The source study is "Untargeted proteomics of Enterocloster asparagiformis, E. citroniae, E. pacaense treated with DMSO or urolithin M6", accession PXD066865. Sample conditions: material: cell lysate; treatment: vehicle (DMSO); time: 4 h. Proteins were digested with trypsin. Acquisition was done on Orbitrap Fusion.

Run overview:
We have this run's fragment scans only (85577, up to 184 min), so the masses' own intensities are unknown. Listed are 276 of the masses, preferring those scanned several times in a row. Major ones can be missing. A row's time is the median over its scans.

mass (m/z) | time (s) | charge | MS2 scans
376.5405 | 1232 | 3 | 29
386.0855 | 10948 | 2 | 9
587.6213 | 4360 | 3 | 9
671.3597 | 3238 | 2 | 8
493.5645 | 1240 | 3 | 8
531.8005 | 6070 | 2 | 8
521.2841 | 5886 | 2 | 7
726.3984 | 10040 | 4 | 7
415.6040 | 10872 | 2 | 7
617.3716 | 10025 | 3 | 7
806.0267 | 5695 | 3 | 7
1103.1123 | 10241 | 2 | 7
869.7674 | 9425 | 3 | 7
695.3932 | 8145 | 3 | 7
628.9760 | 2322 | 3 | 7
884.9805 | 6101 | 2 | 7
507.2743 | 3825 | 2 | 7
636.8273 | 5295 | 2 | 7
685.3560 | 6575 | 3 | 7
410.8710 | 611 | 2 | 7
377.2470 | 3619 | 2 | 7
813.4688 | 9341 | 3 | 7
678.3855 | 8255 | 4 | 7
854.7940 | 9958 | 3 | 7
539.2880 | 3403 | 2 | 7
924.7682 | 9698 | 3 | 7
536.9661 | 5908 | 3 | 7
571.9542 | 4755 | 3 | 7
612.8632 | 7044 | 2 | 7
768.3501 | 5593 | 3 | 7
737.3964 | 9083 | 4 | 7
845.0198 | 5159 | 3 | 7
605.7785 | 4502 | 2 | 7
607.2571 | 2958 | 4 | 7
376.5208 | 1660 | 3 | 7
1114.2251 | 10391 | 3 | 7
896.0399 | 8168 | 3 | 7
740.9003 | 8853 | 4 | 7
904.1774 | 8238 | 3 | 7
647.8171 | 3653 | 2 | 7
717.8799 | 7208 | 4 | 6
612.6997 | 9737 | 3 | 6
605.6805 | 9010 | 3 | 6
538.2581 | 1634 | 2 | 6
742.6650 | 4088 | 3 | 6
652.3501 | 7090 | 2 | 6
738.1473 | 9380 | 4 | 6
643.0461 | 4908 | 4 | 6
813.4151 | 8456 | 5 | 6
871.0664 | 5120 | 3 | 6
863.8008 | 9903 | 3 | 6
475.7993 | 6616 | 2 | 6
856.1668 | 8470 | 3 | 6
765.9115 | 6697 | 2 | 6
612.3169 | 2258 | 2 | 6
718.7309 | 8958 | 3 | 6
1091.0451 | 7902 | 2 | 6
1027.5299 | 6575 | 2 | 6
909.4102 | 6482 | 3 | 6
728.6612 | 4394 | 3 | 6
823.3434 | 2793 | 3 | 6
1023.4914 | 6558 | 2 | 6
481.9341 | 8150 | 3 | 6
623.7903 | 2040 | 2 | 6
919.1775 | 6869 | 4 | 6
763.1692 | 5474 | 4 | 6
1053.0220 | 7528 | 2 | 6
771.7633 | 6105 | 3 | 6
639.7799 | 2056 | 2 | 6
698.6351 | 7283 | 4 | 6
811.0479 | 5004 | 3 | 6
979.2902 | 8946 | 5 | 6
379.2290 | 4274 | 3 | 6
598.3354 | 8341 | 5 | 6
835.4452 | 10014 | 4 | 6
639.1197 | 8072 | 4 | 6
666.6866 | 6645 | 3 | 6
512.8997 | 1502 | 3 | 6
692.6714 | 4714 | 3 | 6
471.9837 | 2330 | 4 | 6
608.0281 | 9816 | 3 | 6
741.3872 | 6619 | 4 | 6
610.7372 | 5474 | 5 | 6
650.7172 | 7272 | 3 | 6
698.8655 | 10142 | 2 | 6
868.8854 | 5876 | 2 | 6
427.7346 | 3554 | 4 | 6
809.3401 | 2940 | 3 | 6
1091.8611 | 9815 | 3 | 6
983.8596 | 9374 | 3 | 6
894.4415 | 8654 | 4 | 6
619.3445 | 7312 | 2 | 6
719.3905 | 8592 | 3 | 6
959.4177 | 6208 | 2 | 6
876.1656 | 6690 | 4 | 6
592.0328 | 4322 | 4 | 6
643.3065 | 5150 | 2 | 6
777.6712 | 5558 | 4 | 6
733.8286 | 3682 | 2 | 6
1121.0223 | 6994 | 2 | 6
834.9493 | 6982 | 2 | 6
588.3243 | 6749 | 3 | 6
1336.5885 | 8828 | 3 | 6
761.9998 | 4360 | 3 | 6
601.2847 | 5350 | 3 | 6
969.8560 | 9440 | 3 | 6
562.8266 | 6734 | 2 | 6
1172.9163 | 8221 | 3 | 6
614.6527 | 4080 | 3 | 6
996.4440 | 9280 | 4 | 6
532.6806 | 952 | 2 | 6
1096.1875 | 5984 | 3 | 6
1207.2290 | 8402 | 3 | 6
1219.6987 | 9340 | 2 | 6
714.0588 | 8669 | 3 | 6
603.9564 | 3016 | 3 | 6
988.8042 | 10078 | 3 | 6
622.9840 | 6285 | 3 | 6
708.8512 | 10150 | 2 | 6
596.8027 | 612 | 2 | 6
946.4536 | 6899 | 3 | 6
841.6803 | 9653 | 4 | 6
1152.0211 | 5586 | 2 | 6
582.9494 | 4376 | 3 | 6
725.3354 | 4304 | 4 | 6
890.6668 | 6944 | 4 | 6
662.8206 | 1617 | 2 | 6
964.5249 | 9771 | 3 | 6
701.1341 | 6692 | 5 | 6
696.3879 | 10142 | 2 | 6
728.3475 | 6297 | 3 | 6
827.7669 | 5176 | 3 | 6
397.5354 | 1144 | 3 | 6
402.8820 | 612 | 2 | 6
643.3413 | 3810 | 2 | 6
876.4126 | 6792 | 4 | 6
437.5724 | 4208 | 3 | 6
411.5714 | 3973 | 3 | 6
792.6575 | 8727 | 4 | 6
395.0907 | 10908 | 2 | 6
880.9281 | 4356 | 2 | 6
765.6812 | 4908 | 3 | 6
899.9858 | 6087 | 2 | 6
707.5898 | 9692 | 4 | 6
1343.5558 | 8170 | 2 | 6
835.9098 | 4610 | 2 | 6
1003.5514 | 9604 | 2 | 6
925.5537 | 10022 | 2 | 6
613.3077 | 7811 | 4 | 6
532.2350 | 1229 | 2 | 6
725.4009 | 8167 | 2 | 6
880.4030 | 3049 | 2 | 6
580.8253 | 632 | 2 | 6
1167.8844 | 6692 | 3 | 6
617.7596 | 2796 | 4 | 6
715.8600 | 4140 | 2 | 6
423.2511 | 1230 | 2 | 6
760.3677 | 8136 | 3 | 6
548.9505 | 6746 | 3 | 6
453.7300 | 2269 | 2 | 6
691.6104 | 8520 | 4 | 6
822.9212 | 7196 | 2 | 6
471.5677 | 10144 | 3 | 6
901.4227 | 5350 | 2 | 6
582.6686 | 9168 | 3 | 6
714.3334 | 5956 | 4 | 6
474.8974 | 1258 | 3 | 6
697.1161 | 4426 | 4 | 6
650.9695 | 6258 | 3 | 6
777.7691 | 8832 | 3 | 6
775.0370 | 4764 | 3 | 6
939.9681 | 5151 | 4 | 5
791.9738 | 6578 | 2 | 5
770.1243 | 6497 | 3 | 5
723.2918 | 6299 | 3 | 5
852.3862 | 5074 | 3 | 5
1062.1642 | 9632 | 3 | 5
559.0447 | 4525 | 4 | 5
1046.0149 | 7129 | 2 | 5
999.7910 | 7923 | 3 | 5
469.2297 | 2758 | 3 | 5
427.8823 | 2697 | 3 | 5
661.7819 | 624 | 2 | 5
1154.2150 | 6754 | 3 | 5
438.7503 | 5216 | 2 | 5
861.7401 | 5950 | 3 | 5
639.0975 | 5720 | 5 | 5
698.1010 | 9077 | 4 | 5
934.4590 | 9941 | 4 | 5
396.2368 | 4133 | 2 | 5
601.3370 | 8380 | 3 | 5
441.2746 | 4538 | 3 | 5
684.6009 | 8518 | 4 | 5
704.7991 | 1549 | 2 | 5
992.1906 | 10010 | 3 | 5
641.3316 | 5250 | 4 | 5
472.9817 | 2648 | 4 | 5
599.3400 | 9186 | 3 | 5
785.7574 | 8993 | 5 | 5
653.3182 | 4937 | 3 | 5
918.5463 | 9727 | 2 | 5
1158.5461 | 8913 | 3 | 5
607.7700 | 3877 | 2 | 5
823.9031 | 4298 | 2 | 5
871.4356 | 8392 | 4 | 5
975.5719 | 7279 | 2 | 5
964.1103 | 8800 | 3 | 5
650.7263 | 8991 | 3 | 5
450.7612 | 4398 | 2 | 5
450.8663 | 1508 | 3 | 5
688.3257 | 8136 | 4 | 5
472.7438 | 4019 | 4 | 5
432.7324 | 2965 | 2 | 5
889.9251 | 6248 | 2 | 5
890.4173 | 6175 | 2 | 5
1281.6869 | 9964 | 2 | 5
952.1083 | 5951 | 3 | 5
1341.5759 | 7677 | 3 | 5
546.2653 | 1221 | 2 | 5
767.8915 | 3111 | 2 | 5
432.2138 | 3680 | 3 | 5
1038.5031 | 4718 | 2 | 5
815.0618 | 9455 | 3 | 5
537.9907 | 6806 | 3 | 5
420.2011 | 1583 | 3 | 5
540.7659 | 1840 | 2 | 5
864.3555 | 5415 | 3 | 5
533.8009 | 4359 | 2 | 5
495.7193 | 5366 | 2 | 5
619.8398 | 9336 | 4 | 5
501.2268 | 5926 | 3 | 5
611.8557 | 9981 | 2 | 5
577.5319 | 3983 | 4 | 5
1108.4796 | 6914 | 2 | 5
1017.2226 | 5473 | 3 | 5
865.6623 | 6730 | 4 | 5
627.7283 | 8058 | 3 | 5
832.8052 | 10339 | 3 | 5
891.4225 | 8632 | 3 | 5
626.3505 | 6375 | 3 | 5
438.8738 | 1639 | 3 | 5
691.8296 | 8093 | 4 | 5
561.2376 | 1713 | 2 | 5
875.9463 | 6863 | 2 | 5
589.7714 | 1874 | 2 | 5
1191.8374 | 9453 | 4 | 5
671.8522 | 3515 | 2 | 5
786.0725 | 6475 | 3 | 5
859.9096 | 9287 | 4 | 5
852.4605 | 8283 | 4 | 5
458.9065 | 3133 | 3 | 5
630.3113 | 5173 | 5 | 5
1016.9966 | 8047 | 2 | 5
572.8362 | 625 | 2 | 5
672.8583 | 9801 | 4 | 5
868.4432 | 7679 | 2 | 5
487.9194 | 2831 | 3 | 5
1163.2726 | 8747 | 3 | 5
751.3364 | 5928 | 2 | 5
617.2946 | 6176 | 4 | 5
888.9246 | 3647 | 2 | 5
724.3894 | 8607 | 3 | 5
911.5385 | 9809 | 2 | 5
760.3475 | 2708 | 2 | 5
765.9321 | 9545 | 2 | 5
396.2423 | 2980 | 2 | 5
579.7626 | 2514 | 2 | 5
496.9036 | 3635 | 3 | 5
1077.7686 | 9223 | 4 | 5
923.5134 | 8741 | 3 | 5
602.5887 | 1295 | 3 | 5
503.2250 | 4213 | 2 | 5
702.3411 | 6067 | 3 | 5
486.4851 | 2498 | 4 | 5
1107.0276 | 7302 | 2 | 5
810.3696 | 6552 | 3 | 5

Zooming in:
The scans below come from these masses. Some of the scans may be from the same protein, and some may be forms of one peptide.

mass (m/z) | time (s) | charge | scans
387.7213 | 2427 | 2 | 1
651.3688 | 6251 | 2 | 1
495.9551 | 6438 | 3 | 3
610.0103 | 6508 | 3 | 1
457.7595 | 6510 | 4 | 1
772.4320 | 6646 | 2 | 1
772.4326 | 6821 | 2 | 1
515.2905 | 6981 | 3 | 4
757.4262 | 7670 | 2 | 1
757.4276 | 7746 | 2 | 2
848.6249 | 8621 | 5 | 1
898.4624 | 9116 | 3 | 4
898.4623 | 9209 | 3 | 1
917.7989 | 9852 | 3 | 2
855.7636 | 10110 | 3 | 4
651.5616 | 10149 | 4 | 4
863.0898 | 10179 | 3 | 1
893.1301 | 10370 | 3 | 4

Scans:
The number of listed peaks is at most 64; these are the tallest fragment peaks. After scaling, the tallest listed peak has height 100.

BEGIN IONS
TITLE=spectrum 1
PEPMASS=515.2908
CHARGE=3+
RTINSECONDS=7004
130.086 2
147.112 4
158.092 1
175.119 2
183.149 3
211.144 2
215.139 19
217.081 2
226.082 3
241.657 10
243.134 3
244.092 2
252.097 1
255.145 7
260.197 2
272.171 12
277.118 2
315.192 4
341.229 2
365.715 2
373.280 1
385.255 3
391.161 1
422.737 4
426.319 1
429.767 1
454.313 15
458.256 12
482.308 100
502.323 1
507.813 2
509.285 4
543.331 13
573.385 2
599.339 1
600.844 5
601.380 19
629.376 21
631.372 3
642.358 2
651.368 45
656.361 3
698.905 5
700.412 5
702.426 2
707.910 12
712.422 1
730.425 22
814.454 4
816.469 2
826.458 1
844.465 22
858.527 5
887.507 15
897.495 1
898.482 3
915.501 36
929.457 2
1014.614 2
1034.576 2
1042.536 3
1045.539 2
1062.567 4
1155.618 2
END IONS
Rank 1: unassigned

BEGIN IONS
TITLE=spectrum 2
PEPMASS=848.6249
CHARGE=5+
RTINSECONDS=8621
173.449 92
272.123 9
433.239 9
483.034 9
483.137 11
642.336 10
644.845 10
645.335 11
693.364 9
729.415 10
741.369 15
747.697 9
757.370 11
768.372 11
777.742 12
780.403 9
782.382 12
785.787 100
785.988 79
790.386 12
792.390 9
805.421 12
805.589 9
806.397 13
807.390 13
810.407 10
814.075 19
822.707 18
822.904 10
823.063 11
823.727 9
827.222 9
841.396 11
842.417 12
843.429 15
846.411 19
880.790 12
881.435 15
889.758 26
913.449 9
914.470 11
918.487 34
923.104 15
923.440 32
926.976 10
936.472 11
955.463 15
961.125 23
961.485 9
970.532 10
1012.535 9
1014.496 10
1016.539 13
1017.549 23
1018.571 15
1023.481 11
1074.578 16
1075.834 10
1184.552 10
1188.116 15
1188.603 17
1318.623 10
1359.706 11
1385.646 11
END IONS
Rank 1: KVGEDIYIVGVDALTEAVQNVM[Oxidation]EGKM[Oxidation]TGTVFNDHISQAK
Chance of being right: 55%
Annotated peaks: y4 (433.239); b6 (642.336); b12²⁺ (644.845); y7-H2O (780.403); b7 (805.421); b16-NH3²⁺ (843.429); y23³⁺ (846.411); b8 (918.487); y25³⁺ (923.104); y25³⁺ M+1 (923.440); b9 (1017.549); b10 (1074.578); b13 (1359.706)

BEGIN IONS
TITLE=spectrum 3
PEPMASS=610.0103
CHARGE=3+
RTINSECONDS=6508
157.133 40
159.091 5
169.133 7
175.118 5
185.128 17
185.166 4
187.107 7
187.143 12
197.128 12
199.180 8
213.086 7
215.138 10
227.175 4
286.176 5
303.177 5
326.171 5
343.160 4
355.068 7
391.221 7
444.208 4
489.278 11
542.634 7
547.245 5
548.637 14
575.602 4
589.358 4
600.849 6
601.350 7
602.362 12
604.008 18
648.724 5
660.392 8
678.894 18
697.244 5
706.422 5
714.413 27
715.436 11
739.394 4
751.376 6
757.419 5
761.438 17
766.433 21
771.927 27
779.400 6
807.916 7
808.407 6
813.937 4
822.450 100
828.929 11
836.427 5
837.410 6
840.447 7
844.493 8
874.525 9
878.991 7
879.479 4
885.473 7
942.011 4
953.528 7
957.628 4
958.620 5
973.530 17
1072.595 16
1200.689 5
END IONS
Rank 1: ALTDAGVKVEELLK[Carboxymethyl]QR
Chance of being right: 75%
Annotated peaks: a2 (157.133); y1 (175.118); b2 (185.128); internal LT-CO (187.143); internal LT-H2O (197.128); internal LL-CO (199.180); internal LT (215.138); internal LL (227.175); b3 (286.176); y2 (303.177); internal DAGV (343.160); y3 (489.278); y14³⁺ (548.637); y9²⁺ (600.849); y9²⁺ M+1 (601.350); y4 (602.362); precursor-H2O³⁺ (604.008); y11²⁺ (678.894); y12²⁺ (714.413); b8-NH3 (739.394); y13²⁺ (771.927); y14-NH3²⁺ (813.937); y14²⁺ (822.450); y6 (844.493); y15²⁺ (878.991); y7 (973.530); y8 (1072.595); y9 (1200.689)

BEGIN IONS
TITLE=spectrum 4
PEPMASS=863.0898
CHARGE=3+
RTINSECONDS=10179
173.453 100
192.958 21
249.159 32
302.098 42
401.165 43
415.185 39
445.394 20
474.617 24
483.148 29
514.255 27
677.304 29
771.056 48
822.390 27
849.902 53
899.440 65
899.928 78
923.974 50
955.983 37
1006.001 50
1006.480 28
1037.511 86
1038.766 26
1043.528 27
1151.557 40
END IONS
Rank 1: VGEDIYIVGVDALTEAVQNVM[Oxidation]EGK + a sodium ion in place of a proton (+21.982 Da) (site open)
Chance of being right: 40%
Annotated peaks: internal GED (302.098); b4 (401.165); internal GEDI (415.185); b5 (514.255); b6 (677.304); y16²⁺ (849.902); y17²⁺ (899.440); y18-CH4SO²⁺ (923.974); y18²⁺ (955.983); y19²⁺ (1037.511); y21²⁺ (1151.557)

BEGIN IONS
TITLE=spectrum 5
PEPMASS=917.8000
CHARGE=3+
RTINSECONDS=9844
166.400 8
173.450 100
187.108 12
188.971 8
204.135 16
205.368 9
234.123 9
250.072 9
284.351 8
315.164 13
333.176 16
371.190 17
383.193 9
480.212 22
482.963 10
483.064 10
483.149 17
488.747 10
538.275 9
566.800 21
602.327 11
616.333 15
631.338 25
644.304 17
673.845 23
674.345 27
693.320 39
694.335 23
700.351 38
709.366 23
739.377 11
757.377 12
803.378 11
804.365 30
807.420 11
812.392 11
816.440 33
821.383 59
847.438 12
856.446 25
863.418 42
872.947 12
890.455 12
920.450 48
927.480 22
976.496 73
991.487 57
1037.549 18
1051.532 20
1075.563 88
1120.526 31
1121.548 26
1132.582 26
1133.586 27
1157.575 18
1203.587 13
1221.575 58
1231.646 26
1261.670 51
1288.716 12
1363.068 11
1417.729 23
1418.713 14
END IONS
Rank 1: K[Carboxymethyl]VGEDIYIVGVDALTEAVQNVM[Oxidation]EGK
Chance of being right: 75%
Annotated peaks: y2-NH3 (187.108); y2 (204.135); y3-H2O (315.164); y3 (333.176); internal VGVD (371.190); y4 (480.212); b8²⁺ (488.747); b10²⁺ (566.800); b11²⁺ (616.333); b12²⁺ (673.845); b12²⁺ M+1 (674.345); y6 (693.320); b6 (700.351); b13²⁺ (709.366); y7-H2O (803.378); y7-NH3 (804.365); b15-H2O²⁺ (807.420); b15²⁺ (816.440); y7 (821.383); y8-CH4SO (856.446); b7 (863.418); y8 (920.450); b8 (976.496); y9 (991.487); b9 (1075.563); y10 (1120.526); b10 (1132.582); b10 M+1 (1133.586); y11-CH4SO (1157.575); y11 (1221.575); b11 (1231.646); b13 (1417.729)

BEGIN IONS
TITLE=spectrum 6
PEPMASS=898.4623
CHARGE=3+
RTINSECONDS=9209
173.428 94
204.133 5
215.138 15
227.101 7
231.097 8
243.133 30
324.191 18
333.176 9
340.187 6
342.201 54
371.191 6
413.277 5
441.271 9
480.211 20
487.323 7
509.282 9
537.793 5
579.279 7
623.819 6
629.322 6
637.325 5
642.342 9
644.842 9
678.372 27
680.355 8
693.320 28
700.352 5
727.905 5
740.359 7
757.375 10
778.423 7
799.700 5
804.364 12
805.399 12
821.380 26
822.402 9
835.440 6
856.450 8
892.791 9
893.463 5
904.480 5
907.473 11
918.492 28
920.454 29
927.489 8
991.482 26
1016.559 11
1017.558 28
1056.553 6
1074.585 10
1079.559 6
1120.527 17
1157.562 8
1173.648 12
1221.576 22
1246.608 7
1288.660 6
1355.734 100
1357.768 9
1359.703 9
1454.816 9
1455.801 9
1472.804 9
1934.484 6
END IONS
Rank 1: KVGEDIYIVGVDALTEAVQNVM[Oxidation]EGK
Chance of being right: 99%
Annotated peaks: y2 (204.133); internal LT (215.138); internal TE (231.097); y3 (333.176); internal VGVD (371.191); y4 (480.211); b9²⁺ (509.282); b10²⁺ (537.793); y5 (579.279); y6-CH4SO (629.322); b6 (642.342); b12²⁺ (644.842); b13²⁺ (680.355); y6 (693.320); b14-H2O²⁺ (727.905); b15-H2O²⁺ (778.423); b7 (805.399); y7 (821.380); y8-CH4SO (856.450); precursor-NH3³⁺ (892.791); b8 (918.492); y8 (920.454); y9-CH4SO (927.489); y9 (991.482); b9 (1017.558); b10 (1074.585); y10 (1120.527); b11 (1173.648); y11 (1221.576); b12 (1288.660); b13 (1359.703); b14 (1472.804)
Likely also present: ELVVPEIIDSVDGLVAK (2+), giving b2 (243.133); b3 (342.201); b4 (441.271); y5 (487.323); y10 (1016.559); y13 (1355.734)

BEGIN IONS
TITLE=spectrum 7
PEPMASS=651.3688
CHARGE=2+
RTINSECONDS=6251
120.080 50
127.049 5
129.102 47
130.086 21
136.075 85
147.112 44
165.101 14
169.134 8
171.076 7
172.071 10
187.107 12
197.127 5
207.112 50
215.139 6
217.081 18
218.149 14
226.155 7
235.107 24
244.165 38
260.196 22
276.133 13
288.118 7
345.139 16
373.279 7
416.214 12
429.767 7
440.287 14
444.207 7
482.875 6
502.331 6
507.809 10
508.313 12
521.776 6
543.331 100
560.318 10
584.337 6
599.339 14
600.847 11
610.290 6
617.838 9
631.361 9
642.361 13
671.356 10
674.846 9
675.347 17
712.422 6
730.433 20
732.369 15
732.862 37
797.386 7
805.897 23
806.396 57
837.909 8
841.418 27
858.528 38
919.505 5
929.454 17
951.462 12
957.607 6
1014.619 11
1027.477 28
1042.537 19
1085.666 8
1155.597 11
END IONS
Rank 1: TDAGVKVEELLK
Chance of being right: 99%
Annotated peaks: y1-H2O (129.102); y1-NH3 (130.086); y1 (147.112); b2 (217.081); y2 (260.196); b3 (288.118); b4 (345.139); y3 (373.279); a5 (416.214); y7²⁺ (429.767); b5 (444.207); y9²⁺ (507.809); y9²⁺ M+1 (508.313); b10²⁺ (521.776); y10²⁺ (543.331); y11²⁺ (600.847); y5 (631.361); precursor-H2O²⁺ (642.361); y6-H2O (712.422); y6 (730.433); y7 (858.528); b9 (929.454); y9 (1014.619); b10 (1042.537)

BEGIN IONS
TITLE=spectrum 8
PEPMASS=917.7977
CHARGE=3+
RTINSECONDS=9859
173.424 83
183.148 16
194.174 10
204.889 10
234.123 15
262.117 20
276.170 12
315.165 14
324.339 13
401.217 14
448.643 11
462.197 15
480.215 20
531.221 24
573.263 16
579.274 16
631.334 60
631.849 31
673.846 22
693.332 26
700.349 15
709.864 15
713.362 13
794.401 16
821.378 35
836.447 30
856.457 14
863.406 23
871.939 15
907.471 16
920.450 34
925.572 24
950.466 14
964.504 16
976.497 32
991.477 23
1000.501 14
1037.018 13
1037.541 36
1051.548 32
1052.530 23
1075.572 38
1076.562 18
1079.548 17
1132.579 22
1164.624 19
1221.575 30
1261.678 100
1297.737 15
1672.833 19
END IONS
Against scan 6, the neutral mass is about 58.01 Da heavier. The peaks in common include that scan's y4, y5, y6, y7, y8, y9 and y11. Moved by the same mass: that scan's b6 to 700.349, b7 to 863.406, b8 to 976.497, b9 to 1075.572, b10 to 1132.579.
Rank 1: K[Carboxymethyl]VGEDIYIVGVDALTEAVQNVM[Oxidation]EGK
Chance of being right: 70%
Annotated peaks: y3-H2O (315.165); y4-H2O (462.197); y4 (480.215); y5 (579.274); b12²⁺ (673.846); y6 (693.332); b6 (700.349); y7 (821.378); b7 (863.406); b16-H2O²⁺ (871.939); b17-H2O²⁺ (907.471); y8 (920.450); b8 (976.497); y9 (991.477); b9 (1075.572); b10 (1132.579); y11 (1221.575)

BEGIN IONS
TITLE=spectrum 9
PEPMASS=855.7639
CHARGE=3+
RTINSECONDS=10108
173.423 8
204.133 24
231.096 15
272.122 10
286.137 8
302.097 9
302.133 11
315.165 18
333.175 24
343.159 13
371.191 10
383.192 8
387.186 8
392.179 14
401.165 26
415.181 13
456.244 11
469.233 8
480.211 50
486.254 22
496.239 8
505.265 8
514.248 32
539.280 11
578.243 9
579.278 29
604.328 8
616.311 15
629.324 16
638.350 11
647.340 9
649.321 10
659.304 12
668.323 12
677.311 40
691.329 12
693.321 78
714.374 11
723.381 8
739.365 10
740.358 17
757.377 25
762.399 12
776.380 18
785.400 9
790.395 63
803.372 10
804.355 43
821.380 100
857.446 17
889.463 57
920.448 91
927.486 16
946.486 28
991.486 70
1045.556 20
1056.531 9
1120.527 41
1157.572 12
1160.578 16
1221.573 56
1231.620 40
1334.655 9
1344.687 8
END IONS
Against scan 6, the neutral mass is about 128.10 Da lighter. Recurring here: scan 6's y4, y5, y6, y7, y8, y9, y10 and y11. Moved by the same mass: that scan's b6 to 514.248 (b5 here), b7 to 677.311 (b6 here), b8 to 790.395 (b7 here), b9 to 889.463 (b8 here), b10 to 946.486 (b9 here).
Rank 1: VGEDIYIVGVDALTEAVQNVM[Oxidation]EGK
Chance of being right: 99%
Annotated peaks: y2 (204.133); internal TE (231.096); internal GVD (272.122); b3 (286.137); internal GED (302.097); internal TEA (302.133); y3-H2O (315.165); y3 (333.175); internal GVDA (343.159); internal VGVD (371.191); internal DIY (392.179); b4 (401.165); internal GEDI (415.181); y4 (480.211); a5 (486.254); internal DIYI (505.265); b5 (514.248); y5 (579.278); y6-CH4SO (629.324); b6-H2O (659.304); b6 (677.311); y6 (693.321); y7-CH4SO (757.377); a7 (762.399); b7 (790.395); y7-H2O (803.372); y7-NH3 (804.355); y7 (821.380); b8 (889.463); y8 (920.448); y9-CH4SO (927.486); b9 (946.486); y9 (991.486); b10 (1045.556); y10-CH4SO (1056.531); y10 (1120.527); y11-CH4SO (1157.572); b11 (1160.578); y11 (1221.573); b12 (1231.620); y12 (1334.655); b13 (1344.687)

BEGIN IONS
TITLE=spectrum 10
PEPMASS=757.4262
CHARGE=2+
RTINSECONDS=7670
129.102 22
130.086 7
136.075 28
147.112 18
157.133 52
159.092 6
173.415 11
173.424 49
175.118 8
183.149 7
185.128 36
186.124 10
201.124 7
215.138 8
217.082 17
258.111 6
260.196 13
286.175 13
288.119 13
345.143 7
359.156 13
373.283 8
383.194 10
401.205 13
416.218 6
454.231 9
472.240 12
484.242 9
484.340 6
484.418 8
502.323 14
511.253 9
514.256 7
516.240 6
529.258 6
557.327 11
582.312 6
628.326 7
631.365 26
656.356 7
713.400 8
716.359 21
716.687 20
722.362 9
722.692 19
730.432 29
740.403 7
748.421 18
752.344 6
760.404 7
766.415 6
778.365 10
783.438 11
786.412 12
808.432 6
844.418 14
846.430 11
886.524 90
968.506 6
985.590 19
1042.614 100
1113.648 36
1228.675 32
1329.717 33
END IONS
Relative to scan 7, the neutral mass is about 212.11 Da heavier. Shared peaks include that scan's y1, y2, y3, y5 and y6.
Rank 1: ALTDAGVK[Formyl]VEELLK
Chance of being right: 90%
Annotated peaks: y1-H2O (129.102); y1-NH3 (130.086); y1 (147.112); a2 (157.133); b2 (185.128); internal LT (215.138); internal TD (217.082); y2 (260.196); b3 (286.175); internal TDA (288.119); y3 (373.283); b4-H2O (383.194); b4 (401.205); b5-H2O (454.231); b5 (472.240); y4 (502.323); b6-H2O (511.253); b6 (529.258); y10²⁺ (557.327); b7 (628.326); y5 (631.365); y12-H2O²⁺ (656.356); y6-NH3 (713.400); y6 (730.432); precursor-H2O²⁺ (748.421); b8-H2O (766.415); y7 (886.524); y8 (985.590); y9 (1042.614); y10 (1113.648); y11 (1228.675); y12 (1329.717)

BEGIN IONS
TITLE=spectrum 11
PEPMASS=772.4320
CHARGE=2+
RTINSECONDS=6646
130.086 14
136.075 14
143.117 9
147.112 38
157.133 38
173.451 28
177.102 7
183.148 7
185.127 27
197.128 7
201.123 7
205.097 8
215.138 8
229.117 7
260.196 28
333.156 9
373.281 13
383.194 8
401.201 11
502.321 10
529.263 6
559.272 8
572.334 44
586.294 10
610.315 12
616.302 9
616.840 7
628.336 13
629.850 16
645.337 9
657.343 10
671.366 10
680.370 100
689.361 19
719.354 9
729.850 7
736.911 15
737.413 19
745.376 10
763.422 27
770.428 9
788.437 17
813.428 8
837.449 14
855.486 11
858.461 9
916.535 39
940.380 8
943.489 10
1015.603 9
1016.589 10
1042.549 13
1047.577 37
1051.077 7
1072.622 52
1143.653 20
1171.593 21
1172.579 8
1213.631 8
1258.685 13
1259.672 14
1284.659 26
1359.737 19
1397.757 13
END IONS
Rank 1: unknown

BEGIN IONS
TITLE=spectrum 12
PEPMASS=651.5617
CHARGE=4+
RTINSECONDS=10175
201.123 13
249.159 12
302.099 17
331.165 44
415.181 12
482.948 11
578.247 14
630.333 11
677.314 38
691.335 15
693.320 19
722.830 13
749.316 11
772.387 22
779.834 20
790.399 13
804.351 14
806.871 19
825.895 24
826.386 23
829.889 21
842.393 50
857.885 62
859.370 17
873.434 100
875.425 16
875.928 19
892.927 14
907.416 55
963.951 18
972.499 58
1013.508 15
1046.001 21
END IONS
Rank 1: VGEDIYIVGVDALTEAVQNVM[Oxidation]EGK with a calcium ion in place of two protons (+37.947 Da); the site is not settled
Chance of being right: 40%
Annotated peaks: internal GED (302.099); internal GEDI (415.181); b6 (677.314); y6 (693.320); b7-H2O (772.387); y14²⁺ (779.834); b7 (790.399); y7-NH3 (804.351); y16²⁺ (857.885); y17²⁺ (907.416); y18²⁺ (963.951)

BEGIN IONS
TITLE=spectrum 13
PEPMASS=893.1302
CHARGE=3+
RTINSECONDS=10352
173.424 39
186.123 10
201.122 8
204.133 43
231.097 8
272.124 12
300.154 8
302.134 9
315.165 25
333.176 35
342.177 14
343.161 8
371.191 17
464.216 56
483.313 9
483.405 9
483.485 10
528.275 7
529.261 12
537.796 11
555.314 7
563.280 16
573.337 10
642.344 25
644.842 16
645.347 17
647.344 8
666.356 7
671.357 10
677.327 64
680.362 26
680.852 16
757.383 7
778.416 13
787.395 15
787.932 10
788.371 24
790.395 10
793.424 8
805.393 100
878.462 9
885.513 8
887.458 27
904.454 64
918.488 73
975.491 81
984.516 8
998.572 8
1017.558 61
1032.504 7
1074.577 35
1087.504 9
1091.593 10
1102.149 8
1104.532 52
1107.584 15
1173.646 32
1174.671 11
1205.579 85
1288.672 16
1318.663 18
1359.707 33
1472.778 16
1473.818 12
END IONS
Against scan 6, this peptide measures about 16.00 Da lighter. Shared peaks include scan 6's b10²⁺, b11, b12, b12²⁺, b13, b13²⁺, y2 and y3. Moved by the same mass: scan 6's y4 to 464.216, y5 to 563.280, y6 to 677.327, y7 to 805.393, y8 to 904.454.
Rank 1: KVGEDIYIVGVDALTEAVQNVMEGK
Chance of being right: 99%
Annotated peaks: y2-H2O (186.123); y2 (204.133); internal TE (231.097); internal GVD (272.124); internal DAL (300.154); internal TEA (302.134); y3-H2O (315.165); y3 (333.176); internal VQN (342.177); internal GVDA (343.161); internal VGVD (371.191); y4 (464.216); b5 (529.261); b10²⁺ (537.796); y5 (563.280); b6 (642.344); b12²⁺ (644.842); b12²⁺ M+1 (645.347); b13-H2O²⁺ (671.357); y6 (677.327); b13²⁺ (680.362); b15-H2O²⁺ (778.416); b7-H2O (787.395); b7-NH3 (788.371); y7 (805.393); b17-H2O²⁺ (878.462); b17²⁺ (887.458); y8 (904.454); b8 (918.488); y9 (975.491); b9 (1017.558); b10 (1074.577); y10-NH3 (1087.504); y10 (1104.532); b21²⁺ (1107.584); b11 (1173.646); y11 (1205.579); b12 (1288.672); y12 (1318.663); b13 (1359.707)

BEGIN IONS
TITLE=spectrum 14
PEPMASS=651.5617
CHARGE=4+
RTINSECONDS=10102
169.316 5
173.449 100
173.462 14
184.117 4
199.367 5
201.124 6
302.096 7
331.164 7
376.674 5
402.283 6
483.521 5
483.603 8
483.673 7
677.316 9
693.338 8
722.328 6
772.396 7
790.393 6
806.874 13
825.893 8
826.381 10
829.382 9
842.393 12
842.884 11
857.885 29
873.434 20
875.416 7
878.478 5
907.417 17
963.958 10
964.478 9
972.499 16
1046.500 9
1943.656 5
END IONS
Rank 1: VGEDIYIVGVDALTEAVQNVM[Oxidation]EGK with a calcium ion in place of two protons (+37.947 Da) (unlocalised)
Chance of being right: 40%
Annotated peaks: internal GED (302.096); b6 (677.316); y13²⁺ (722.328); b7-H2O (772.396); b7 (790.393); y15²⁺ (829.382); y16²⁺ (857.885); y17-CH4SO²⁺ (875.416); y17²⁺ (907.417); y18²⁺ (963.958)

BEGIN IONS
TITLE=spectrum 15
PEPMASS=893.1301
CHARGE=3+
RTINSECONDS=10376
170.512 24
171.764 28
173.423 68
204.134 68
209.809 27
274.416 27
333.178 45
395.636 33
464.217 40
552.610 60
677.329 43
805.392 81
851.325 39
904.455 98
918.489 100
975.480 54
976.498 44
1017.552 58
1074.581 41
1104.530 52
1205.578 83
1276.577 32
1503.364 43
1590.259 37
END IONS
The same precursor as scan 13 and at about the same time. Shared peaks include scan 13's y3, y4, y6, y7, y8, y9, y10 and y11.
Rank 1: KVGEDIYIVGVDALTEAVQNVMEGK
Chance of being right: 99%
Annotated peaks: y2 (204.134); y3 (333.178); y4 (464.217); y6 (677.329); y7 (805.392); y8 (904.455); b8 (918.489); y9 (975.480); b9 (1017.552); b10 (1074.581); y10 (1104.530); y11 (1205.578)

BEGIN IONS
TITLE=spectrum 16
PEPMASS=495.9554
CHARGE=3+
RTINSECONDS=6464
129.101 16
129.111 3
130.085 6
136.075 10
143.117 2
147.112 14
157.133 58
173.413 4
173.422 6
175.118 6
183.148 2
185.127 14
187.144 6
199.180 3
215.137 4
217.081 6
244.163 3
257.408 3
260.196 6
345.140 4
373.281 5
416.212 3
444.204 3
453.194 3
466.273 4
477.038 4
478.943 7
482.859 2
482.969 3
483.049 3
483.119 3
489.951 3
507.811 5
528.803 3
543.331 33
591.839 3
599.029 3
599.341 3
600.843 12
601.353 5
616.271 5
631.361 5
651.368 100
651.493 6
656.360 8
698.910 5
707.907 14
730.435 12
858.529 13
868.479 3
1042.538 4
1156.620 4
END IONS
Compared with scan 10, the neutral mass is about 27.99 Da lighter. The peaks in common include scan 10's b2, y1, y2, y3, y5 and y6. Shifted by that mass, divided by the ion's charge: scan 10's y7 to 858.529, y10²⁺ to 543.331.
Rank 1: ALTDAGVKVEELLK
Chance of being right: 99%
Annotated peaks: y1-H2O (129.101); y1-NH3 (130.085); y1 (147.112); a2 (157.133); b2 (185.127); y3²⁺ (187.144); internal LT (215.137); internal TD (217.081); y2 (260.196); internal TDAG (345.140); y3 (373.281); precursor-H2O³⁺ (489.951); y9²⁺ (507.811); y10²⁺ (543.331); y11-H2O²⁺ (591.839); y11²⁺ (600.843); y5 (631.361); y12²⁺ (651.368); y13-H2O²⁺ (698.910); y13²⁺ (707.907); y6 (730.435); y7 (858.529)

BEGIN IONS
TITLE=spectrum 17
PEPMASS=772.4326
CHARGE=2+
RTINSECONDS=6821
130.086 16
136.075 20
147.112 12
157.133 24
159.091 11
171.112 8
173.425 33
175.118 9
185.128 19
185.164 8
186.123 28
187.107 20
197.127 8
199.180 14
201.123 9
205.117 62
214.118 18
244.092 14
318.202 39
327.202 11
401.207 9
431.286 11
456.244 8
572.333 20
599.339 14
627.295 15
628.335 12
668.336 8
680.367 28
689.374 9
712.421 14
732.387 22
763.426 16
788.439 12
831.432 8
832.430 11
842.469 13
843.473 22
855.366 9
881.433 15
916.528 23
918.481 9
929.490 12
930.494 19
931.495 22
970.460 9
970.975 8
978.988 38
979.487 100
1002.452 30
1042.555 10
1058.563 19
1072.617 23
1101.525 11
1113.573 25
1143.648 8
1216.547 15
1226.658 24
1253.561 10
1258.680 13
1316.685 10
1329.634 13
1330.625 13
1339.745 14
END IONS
Rank 1: no peptide assigned

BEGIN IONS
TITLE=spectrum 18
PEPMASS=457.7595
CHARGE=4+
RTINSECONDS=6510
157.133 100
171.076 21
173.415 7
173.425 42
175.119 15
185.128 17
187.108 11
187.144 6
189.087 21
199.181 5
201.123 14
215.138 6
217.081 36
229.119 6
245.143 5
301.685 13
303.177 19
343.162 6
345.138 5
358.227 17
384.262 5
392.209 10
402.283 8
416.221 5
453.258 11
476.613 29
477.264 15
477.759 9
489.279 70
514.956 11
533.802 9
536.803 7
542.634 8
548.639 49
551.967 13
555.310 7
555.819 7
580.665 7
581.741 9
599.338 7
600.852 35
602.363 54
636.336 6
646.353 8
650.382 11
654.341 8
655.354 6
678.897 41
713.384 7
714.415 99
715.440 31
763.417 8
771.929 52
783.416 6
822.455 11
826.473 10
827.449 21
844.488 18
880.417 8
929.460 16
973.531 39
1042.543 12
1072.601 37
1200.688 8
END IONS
Against scan 16, this peptide measures about 342.16 Da heavier. Recurring here: scan 16's b2. Moved by the same mass, divided by the ion's charge: that scan's y1 to 489.279 (y3 here), y2 to 602.363 (y4 here), y3 to 715.440 (y5 here), y3²⁺ to 358.227 (y5²⁺ here), y5 to 973.531 (y7 here).
Rank 1: ALTDAGVKVEELLK[Carboxymethyl]QR
Chance of being right: 75%
Annotated peaks: a2 (157.133); y1 (175.119); b2 (185.128); internal LT-CO (187.144); internal TD-CO (189.087); internal VE-CO (201.123); internal LT (215.138); internal TD (217.081); internal VE (229.119); y3²⁺ (245.143); y4²⁺ (301.685); y2 (303.177); internal DAGV (343.162); internal TDAG (345.138); y5²⁺ (358.227); internal GVKV (384.262); precursor-H2O⁴⁺ (453.258); y12³⁺ (476.613); y3 (489.279); y13³⁺ (514.956); y8²⁺ (536.803); y14³⁺ (548.639); b15³⁺ (551.967); y9²⁺ (600.852); y4 (602.363); y10²⁺ (650.382); y11²⁺ (678.897); y12²⁺ (714.415); y5 (715.440); y13²⁺ (771.929); y14²⁺ (822.455); y6-H2O (826.473); b15²⁺ (827.449); y6 (844.488); y7 (973.531); y8 (1072.601); y9 (1200.688)

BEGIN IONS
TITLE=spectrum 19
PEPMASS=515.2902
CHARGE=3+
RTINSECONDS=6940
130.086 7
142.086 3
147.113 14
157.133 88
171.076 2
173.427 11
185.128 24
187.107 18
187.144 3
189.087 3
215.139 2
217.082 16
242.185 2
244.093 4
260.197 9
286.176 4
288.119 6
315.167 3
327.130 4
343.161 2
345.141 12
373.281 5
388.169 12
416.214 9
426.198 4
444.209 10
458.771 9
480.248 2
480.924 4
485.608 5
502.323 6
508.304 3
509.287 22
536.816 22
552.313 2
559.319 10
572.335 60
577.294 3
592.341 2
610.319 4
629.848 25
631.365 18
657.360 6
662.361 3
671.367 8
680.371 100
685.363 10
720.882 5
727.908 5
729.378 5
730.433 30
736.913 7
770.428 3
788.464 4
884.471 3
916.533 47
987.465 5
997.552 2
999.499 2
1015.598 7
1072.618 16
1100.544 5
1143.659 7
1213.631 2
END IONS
Against scan 16, this peptide measures about 58.00 Da heavier. Recurring here: that scan's b2, y1, y2, y3, y3²⁺, y5 and y6. Moved by the same mass, divided by the ion's charge: scan 16's y7 to 916.533, y9²⁺ to 536.816, y10²⁺ to 572.335, y11²⁺ to 629.848, y12²⁺ to 680.371.
Rank 1: ALTDAGVK[Carboxymethyl]VEELLK
Chance of being right: 75%
Annotated peaks: y1-NH3 (130.086); y1 (147.113); a2 (157.133); b2 (185.128); y3²⁺ (187.144); internal TD-CO (189.087); internal LT (215.139); internal TD (217.082); y2-H2O (242.185); internal DAG (244.093); y2 (260.197); b3 (286.176); internal TDA (288.119); internal DAGV (343.161); internal TDAG (345.141); y3 (373.281); y7²⁺ (458.771); y4 (502.323); y8²⁺ (508.304); precursor-H2O³⁺ (509.287); y9²⁺ (536.816); y10²⁺ (572.335); b11-H2O²⁺ (577.294); b7-H2O (610.319); y11²⁺ (629.848); y5 (631.365); y12-H2O²⁺ (671.367); y12²⁺ (680.371); y13-H2O²⁺ (727.908); y6 (730.433); y13²⁺ (736.913); y7 (916.533); y8 (1015.598); y9 (1072.618); y10 (1143.659)

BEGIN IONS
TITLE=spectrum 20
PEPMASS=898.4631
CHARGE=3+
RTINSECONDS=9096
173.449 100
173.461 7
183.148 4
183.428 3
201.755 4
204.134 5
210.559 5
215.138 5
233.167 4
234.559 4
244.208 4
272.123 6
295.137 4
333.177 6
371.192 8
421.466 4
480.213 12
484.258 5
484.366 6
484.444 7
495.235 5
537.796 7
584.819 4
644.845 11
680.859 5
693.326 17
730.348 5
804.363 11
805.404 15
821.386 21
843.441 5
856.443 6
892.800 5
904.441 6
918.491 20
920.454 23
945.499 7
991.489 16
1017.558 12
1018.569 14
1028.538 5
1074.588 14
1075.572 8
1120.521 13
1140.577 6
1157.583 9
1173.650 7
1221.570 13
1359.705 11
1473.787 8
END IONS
The same precursor as scan 6, but 2 min earlier. Recurring here: scan 6's y3, y4, y6, y7, y8, y9, y10 and y11.
Rank 1: KVGEDIYIVGVDALTEAVQNVM[Oxidation]EGK
Chance of being right: 99%
Annotated peaks: y2 (204.134); internal LT (215.138); internal GVD (272.123); y3 (333.177); internal VGVD (371.192); y4 (480.213); b10²⁺ (537.796); b12²⁺ (644.845); y6 (693.326); y7-NH3 (804.363); b7 (805.404); y7 (821.386); b16-NH3²⁺ (843.441); precursor-NH3³⁺ (892.800); b8 (918.491); y8 (920.454); y9 (991.489); b9 (1017.558); b9 M+1 (1018.569); b10 (1074.588); y10 (1120.521); y21²⁺ (1140.577); y11-CH4SO (1157.583); b11 (1173.650); y11 (1221.570); b13 (1359.705)

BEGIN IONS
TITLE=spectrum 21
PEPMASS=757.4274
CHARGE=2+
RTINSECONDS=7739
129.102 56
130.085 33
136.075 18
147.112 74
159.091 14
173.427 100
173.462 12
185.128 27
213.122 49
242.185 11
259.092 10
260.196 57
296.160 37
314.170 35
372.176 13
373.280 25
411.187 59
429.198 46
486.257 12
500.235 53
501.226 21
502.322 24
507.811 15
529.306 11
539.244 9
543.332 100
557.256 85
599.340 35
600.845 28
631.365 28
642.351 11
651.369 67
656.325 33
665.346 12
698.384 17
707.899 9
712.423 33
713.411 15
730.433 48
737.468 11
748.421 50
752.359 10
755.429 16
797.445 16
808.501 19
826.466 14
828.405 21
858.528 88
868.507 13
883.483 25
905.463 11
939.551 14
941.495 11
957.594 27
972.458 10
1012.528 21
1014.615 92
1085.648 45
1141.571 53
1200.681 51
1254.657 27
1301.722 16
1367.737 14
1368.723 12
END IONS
The same precursor as scan 10. A modification may sit on another residue here, which would move the fragments between the two sites. Shared peaks include that scan's y1, y2, y3, y4, y5 and y6.
Rank 1: [Formyl]-ALTDAGVKVEELLK
Chance of being right: 90%
Annotated peaks: y1-H2O (129.102); y1-NH3 (130.085); y1 (147.112); a2 (185.128); b2 (213.122); y2-H2O (242.185); internal EE (259.092); y2 (260.196); b3-H2O (296.160); b3 (314.170); internal EEL (372.176); y3 (373.280); b4-H2O (411.187); b4 (429.198); internal KVEE (486.257); b5 (500.235); y4 (502.322); y9²⁺ (507.811); b6-H2O (539.244); y10²⁺ (543.332); b6 (557.256); y11²⁺ (600.845); y5 (631.365); y12²⁺ (651.369); b7 (656.325); y6-H2O (712.423); y6-NH3 (713.411); y6 (730.433); precursor-H2O²⁺ (748.421); y7 (858.528); b9 (883.483); y8 (957.594); b10 (1012.528); y9 (1014.615); y10 (1085.648); b11 (1141.571); y11 (1200.681); b12 (1254.657); y12 (1301.722); b13 (1367.737)

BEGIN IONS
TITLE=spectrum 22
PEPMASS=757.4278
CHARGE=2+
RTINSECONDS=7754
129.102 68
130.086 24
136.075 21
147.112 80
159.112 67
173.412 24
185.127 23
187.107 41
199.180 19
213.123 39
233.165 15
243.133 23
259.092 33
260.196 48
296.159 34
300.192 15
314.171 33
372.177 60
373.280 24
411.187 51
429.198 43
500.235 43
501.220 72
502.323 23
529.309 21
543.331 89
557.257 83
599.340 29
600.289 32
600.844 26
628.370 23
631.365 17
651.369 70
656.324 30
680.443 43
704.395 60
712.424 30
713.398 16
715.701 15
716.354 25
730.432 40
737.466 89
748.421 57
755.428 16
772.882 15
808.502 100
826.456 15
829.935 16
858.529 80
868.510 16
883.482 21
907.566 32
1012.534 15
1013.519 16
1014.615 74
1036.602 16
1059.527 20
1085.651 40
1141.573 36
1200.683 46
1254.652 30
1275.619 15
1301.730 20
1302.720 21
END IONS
Same precursor as scan 21 and at about the same time. Shared peaks include scan 21's y7, y9, y10, y10²⁺, y11, y11²⁺, y12 and y12²⁺.
Rank 1: [Formyl]-ALTDAGVKVEELLK
Chance of being right: 90%
Annotated peaks: y1-H2O (129.102); y1-NH3 (130.086); y1 (147.112); a2 (185.127); b2 (213.123); internal EL (243.133); internal EE (259.092); y2 (260.196); b3-H2O (296.159); b3 (314.171); internal EEL (372.177); y3 (373.280); b4-H2O (411.187); b4 (429.198); b5 (500.235); y4 (502.323); y10²⁺ (543.331); b6 (557.257); y11²⁺ (600.844); y5 (631.365); y12²⁺ (651.369); b7 (656.324); y6-H2O (712.424); y6 (730.432); precursor-H2O²⁺ (748.421); y7 (858.529); b9 (883.482); b10 (1012.534); y9 (1014.615); y10 (1085.651); b11 (1141.573); y11 (1200.683); b12 (1254.652); y12 (1301.730)

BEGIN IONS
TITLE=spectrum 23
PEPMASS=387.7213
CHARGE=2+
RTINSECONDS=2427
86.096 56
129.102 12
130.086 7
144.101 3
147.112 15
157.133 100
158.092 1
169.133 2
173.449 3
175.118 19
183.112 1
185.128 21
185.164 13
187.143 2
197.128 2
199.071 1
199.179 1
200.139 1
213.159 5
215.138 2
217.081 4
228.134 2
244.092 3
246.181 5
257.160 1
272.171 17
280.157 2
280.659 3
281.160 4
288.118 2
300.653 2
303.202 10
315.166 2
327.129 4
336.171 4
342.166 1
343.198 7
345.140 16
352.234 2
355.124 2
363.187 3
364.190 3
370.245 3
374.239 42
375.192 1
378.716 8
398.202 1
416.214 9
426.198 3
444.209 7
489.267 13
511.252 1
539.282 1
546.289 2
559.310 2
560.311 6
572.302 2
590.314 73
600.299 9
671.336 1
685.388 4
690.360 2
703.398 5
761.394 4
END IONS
Compared with scan 10, the neutral mass is about 739.41 Da lighter. Shared peaks include that scan's b2 and y1. Moved by the same mass: that scan's y8 to 246.181 (y2 here), y9 to 303.202 (y3 here), y10 to 374.239 (y4 here), y11 to 489.267 (y5 here), y12 to 590.314 (y6 here).
Rank 1: ALTDAGVK
Chance of being right: 99%
Annotated peaks: imm L/I (86.096); y1-H2O (129.102); y1-NH3 (130.086); y1 (147.112); a2 (157.133); b2 (185.128); internal LT-CO (187.143); internal LT-H2O (197.128); internal TD-H2O (199.071); internal LT (215.138); internal TD (217.081); internal AGV (228.134); internal DAG (244.092); y2 (246.181); internal TDA (288.118); y3 (303.202); y7-H2O²⁺ (343.198); internal TDAG (345.140); y4 (374.239); precursor-H2O²⁺ (378.716); y5 (489.267); b6-H2O (511.252); y6-H2O (572.302); y6 (590.314); y7-H2O (685.388); y7 (703.398)

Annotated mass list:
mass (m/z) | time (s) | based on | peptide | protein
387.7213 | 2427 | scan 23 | ALTDAGVK | D-galactose/methyl-galactoside binding periplasmic protein MglB (C0D198)
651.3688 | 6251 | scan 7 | TDAGVKVEELLK | D-galactose/methyl-galactoside binding periplasmic protein MglB (C0D198)
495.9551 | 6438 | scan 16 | ALTDAGVKVEELLK | D-galactose/methyl-galactoside binding periplasmic protein MglB (C0D198)
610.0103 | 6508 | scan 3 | ALTDAGVKVEELLK[Carboxymethyl]QR (uncertain) | D-galactose/methyl-galactoside binding periplasmic protein MglB (C0D198), if the peptide is right
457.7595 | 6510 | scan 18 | ALTDAGVKVEELLK[Carboxymethyl]QR (uncertain) | D-galactose/methyl-galactoside binding periplasmic protein MglB (C0D198), if the peptide is right
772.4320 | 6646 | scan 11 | no label | -
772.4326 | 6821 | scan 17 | no label | -
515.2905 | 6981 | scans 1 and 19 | ALTDAGVK[Carboxymethyl]VEELLK (uncertain) | D-galactose/methyl-galactoside binding periplasmic protein MglB (C0D198), if the peptide is right
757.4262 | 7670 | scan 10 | ALTDAGVK[Formyl]VEELLK | D-galactose/methyl-galactoside binding periplasmic protein MglB (C0D198)
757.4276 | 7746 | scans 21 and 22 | [Formyl]-ALTDAGVKVEELLK | D-galactose/methyl-galactoside binding periplasmic protein MglB (C0D198)
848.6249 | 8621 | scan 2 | KVGEDIYIVGVDALTEAVQNVM[Oxidation]EGKM[Oxidation]TGTVFNDHISQAK (uncertain) | D-galactose/methyl-galactoside binding periplasmic protein MglB (C0D198), if the peptide is right
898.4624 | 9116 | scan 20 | KVGEDIYIVGVDALTEAVQNVM[Oxidation]EGK | D-galactose/methyl-galactoside binding periplasmic protein MglB (C0D198)
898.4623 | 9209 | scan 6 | KVGEDIYIVGVDALTEAVQNVM[Oxidation]EGK | D-galactose/methyl-galactoside binding periplasmic protein MglB (C0D198)
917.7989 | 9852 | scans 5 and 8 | K[Carboxymethyl]VGEDIYIVGVDALTEAVQNVM[Oxidation]EGK (uncertain) | D-galactose/methyl-galactoside binding periplasmic protein MglB (C0D198), if the peptide is right
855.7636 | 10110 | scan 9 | VGEDIYIVGVDALTEAVQNVM[Oxidation]EGK | D-galactose/methyl-galactoside binding periplasmic protein MglB (C0D198)
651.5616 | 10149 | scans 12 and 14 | VGEDIYIVGVDALTEAVQNVM[Oxidation]EGK and a calcium ion in place of two protons (+37.947 Da), position not fixed by the fragments (only a guess) | D-galactose/methyl-galactoside binding periplasmic protein MglB (C0D198), if the peptide is right
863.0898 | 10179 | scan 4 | VGEDIYIVGVDALTEAVQNVM[Oxidation]EGK with a sodium ion in place of a proton (+21.982 Da) (unlocalised) (only a guess) | D-galactose/methyl-galactoside binding periplasmic protein MglB (C0D198), if the peptide is right
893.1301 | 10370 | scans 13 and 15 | KVGEDIYIVGVDALTEAVQNVMEGK | D-galactose/methyl-galactoside binding periplasmic protein MglB (C0D198)

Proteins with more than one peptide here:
- Scans 6, 7, 9, 10, 13, 15, 16, 20, 21, 22 and 23: 5 peptides of D-galactose/methyl-galactoside binding periplasmic protein MglB (CLOSTASPAR_03035, C0D198, [Clostridium] asparagiforme). These scans cover residues 275-288 and 337-361 of its 414 residues. Scans 2, 3, 4, 5, 8, 12, 14, 18 and 19 may belong here too.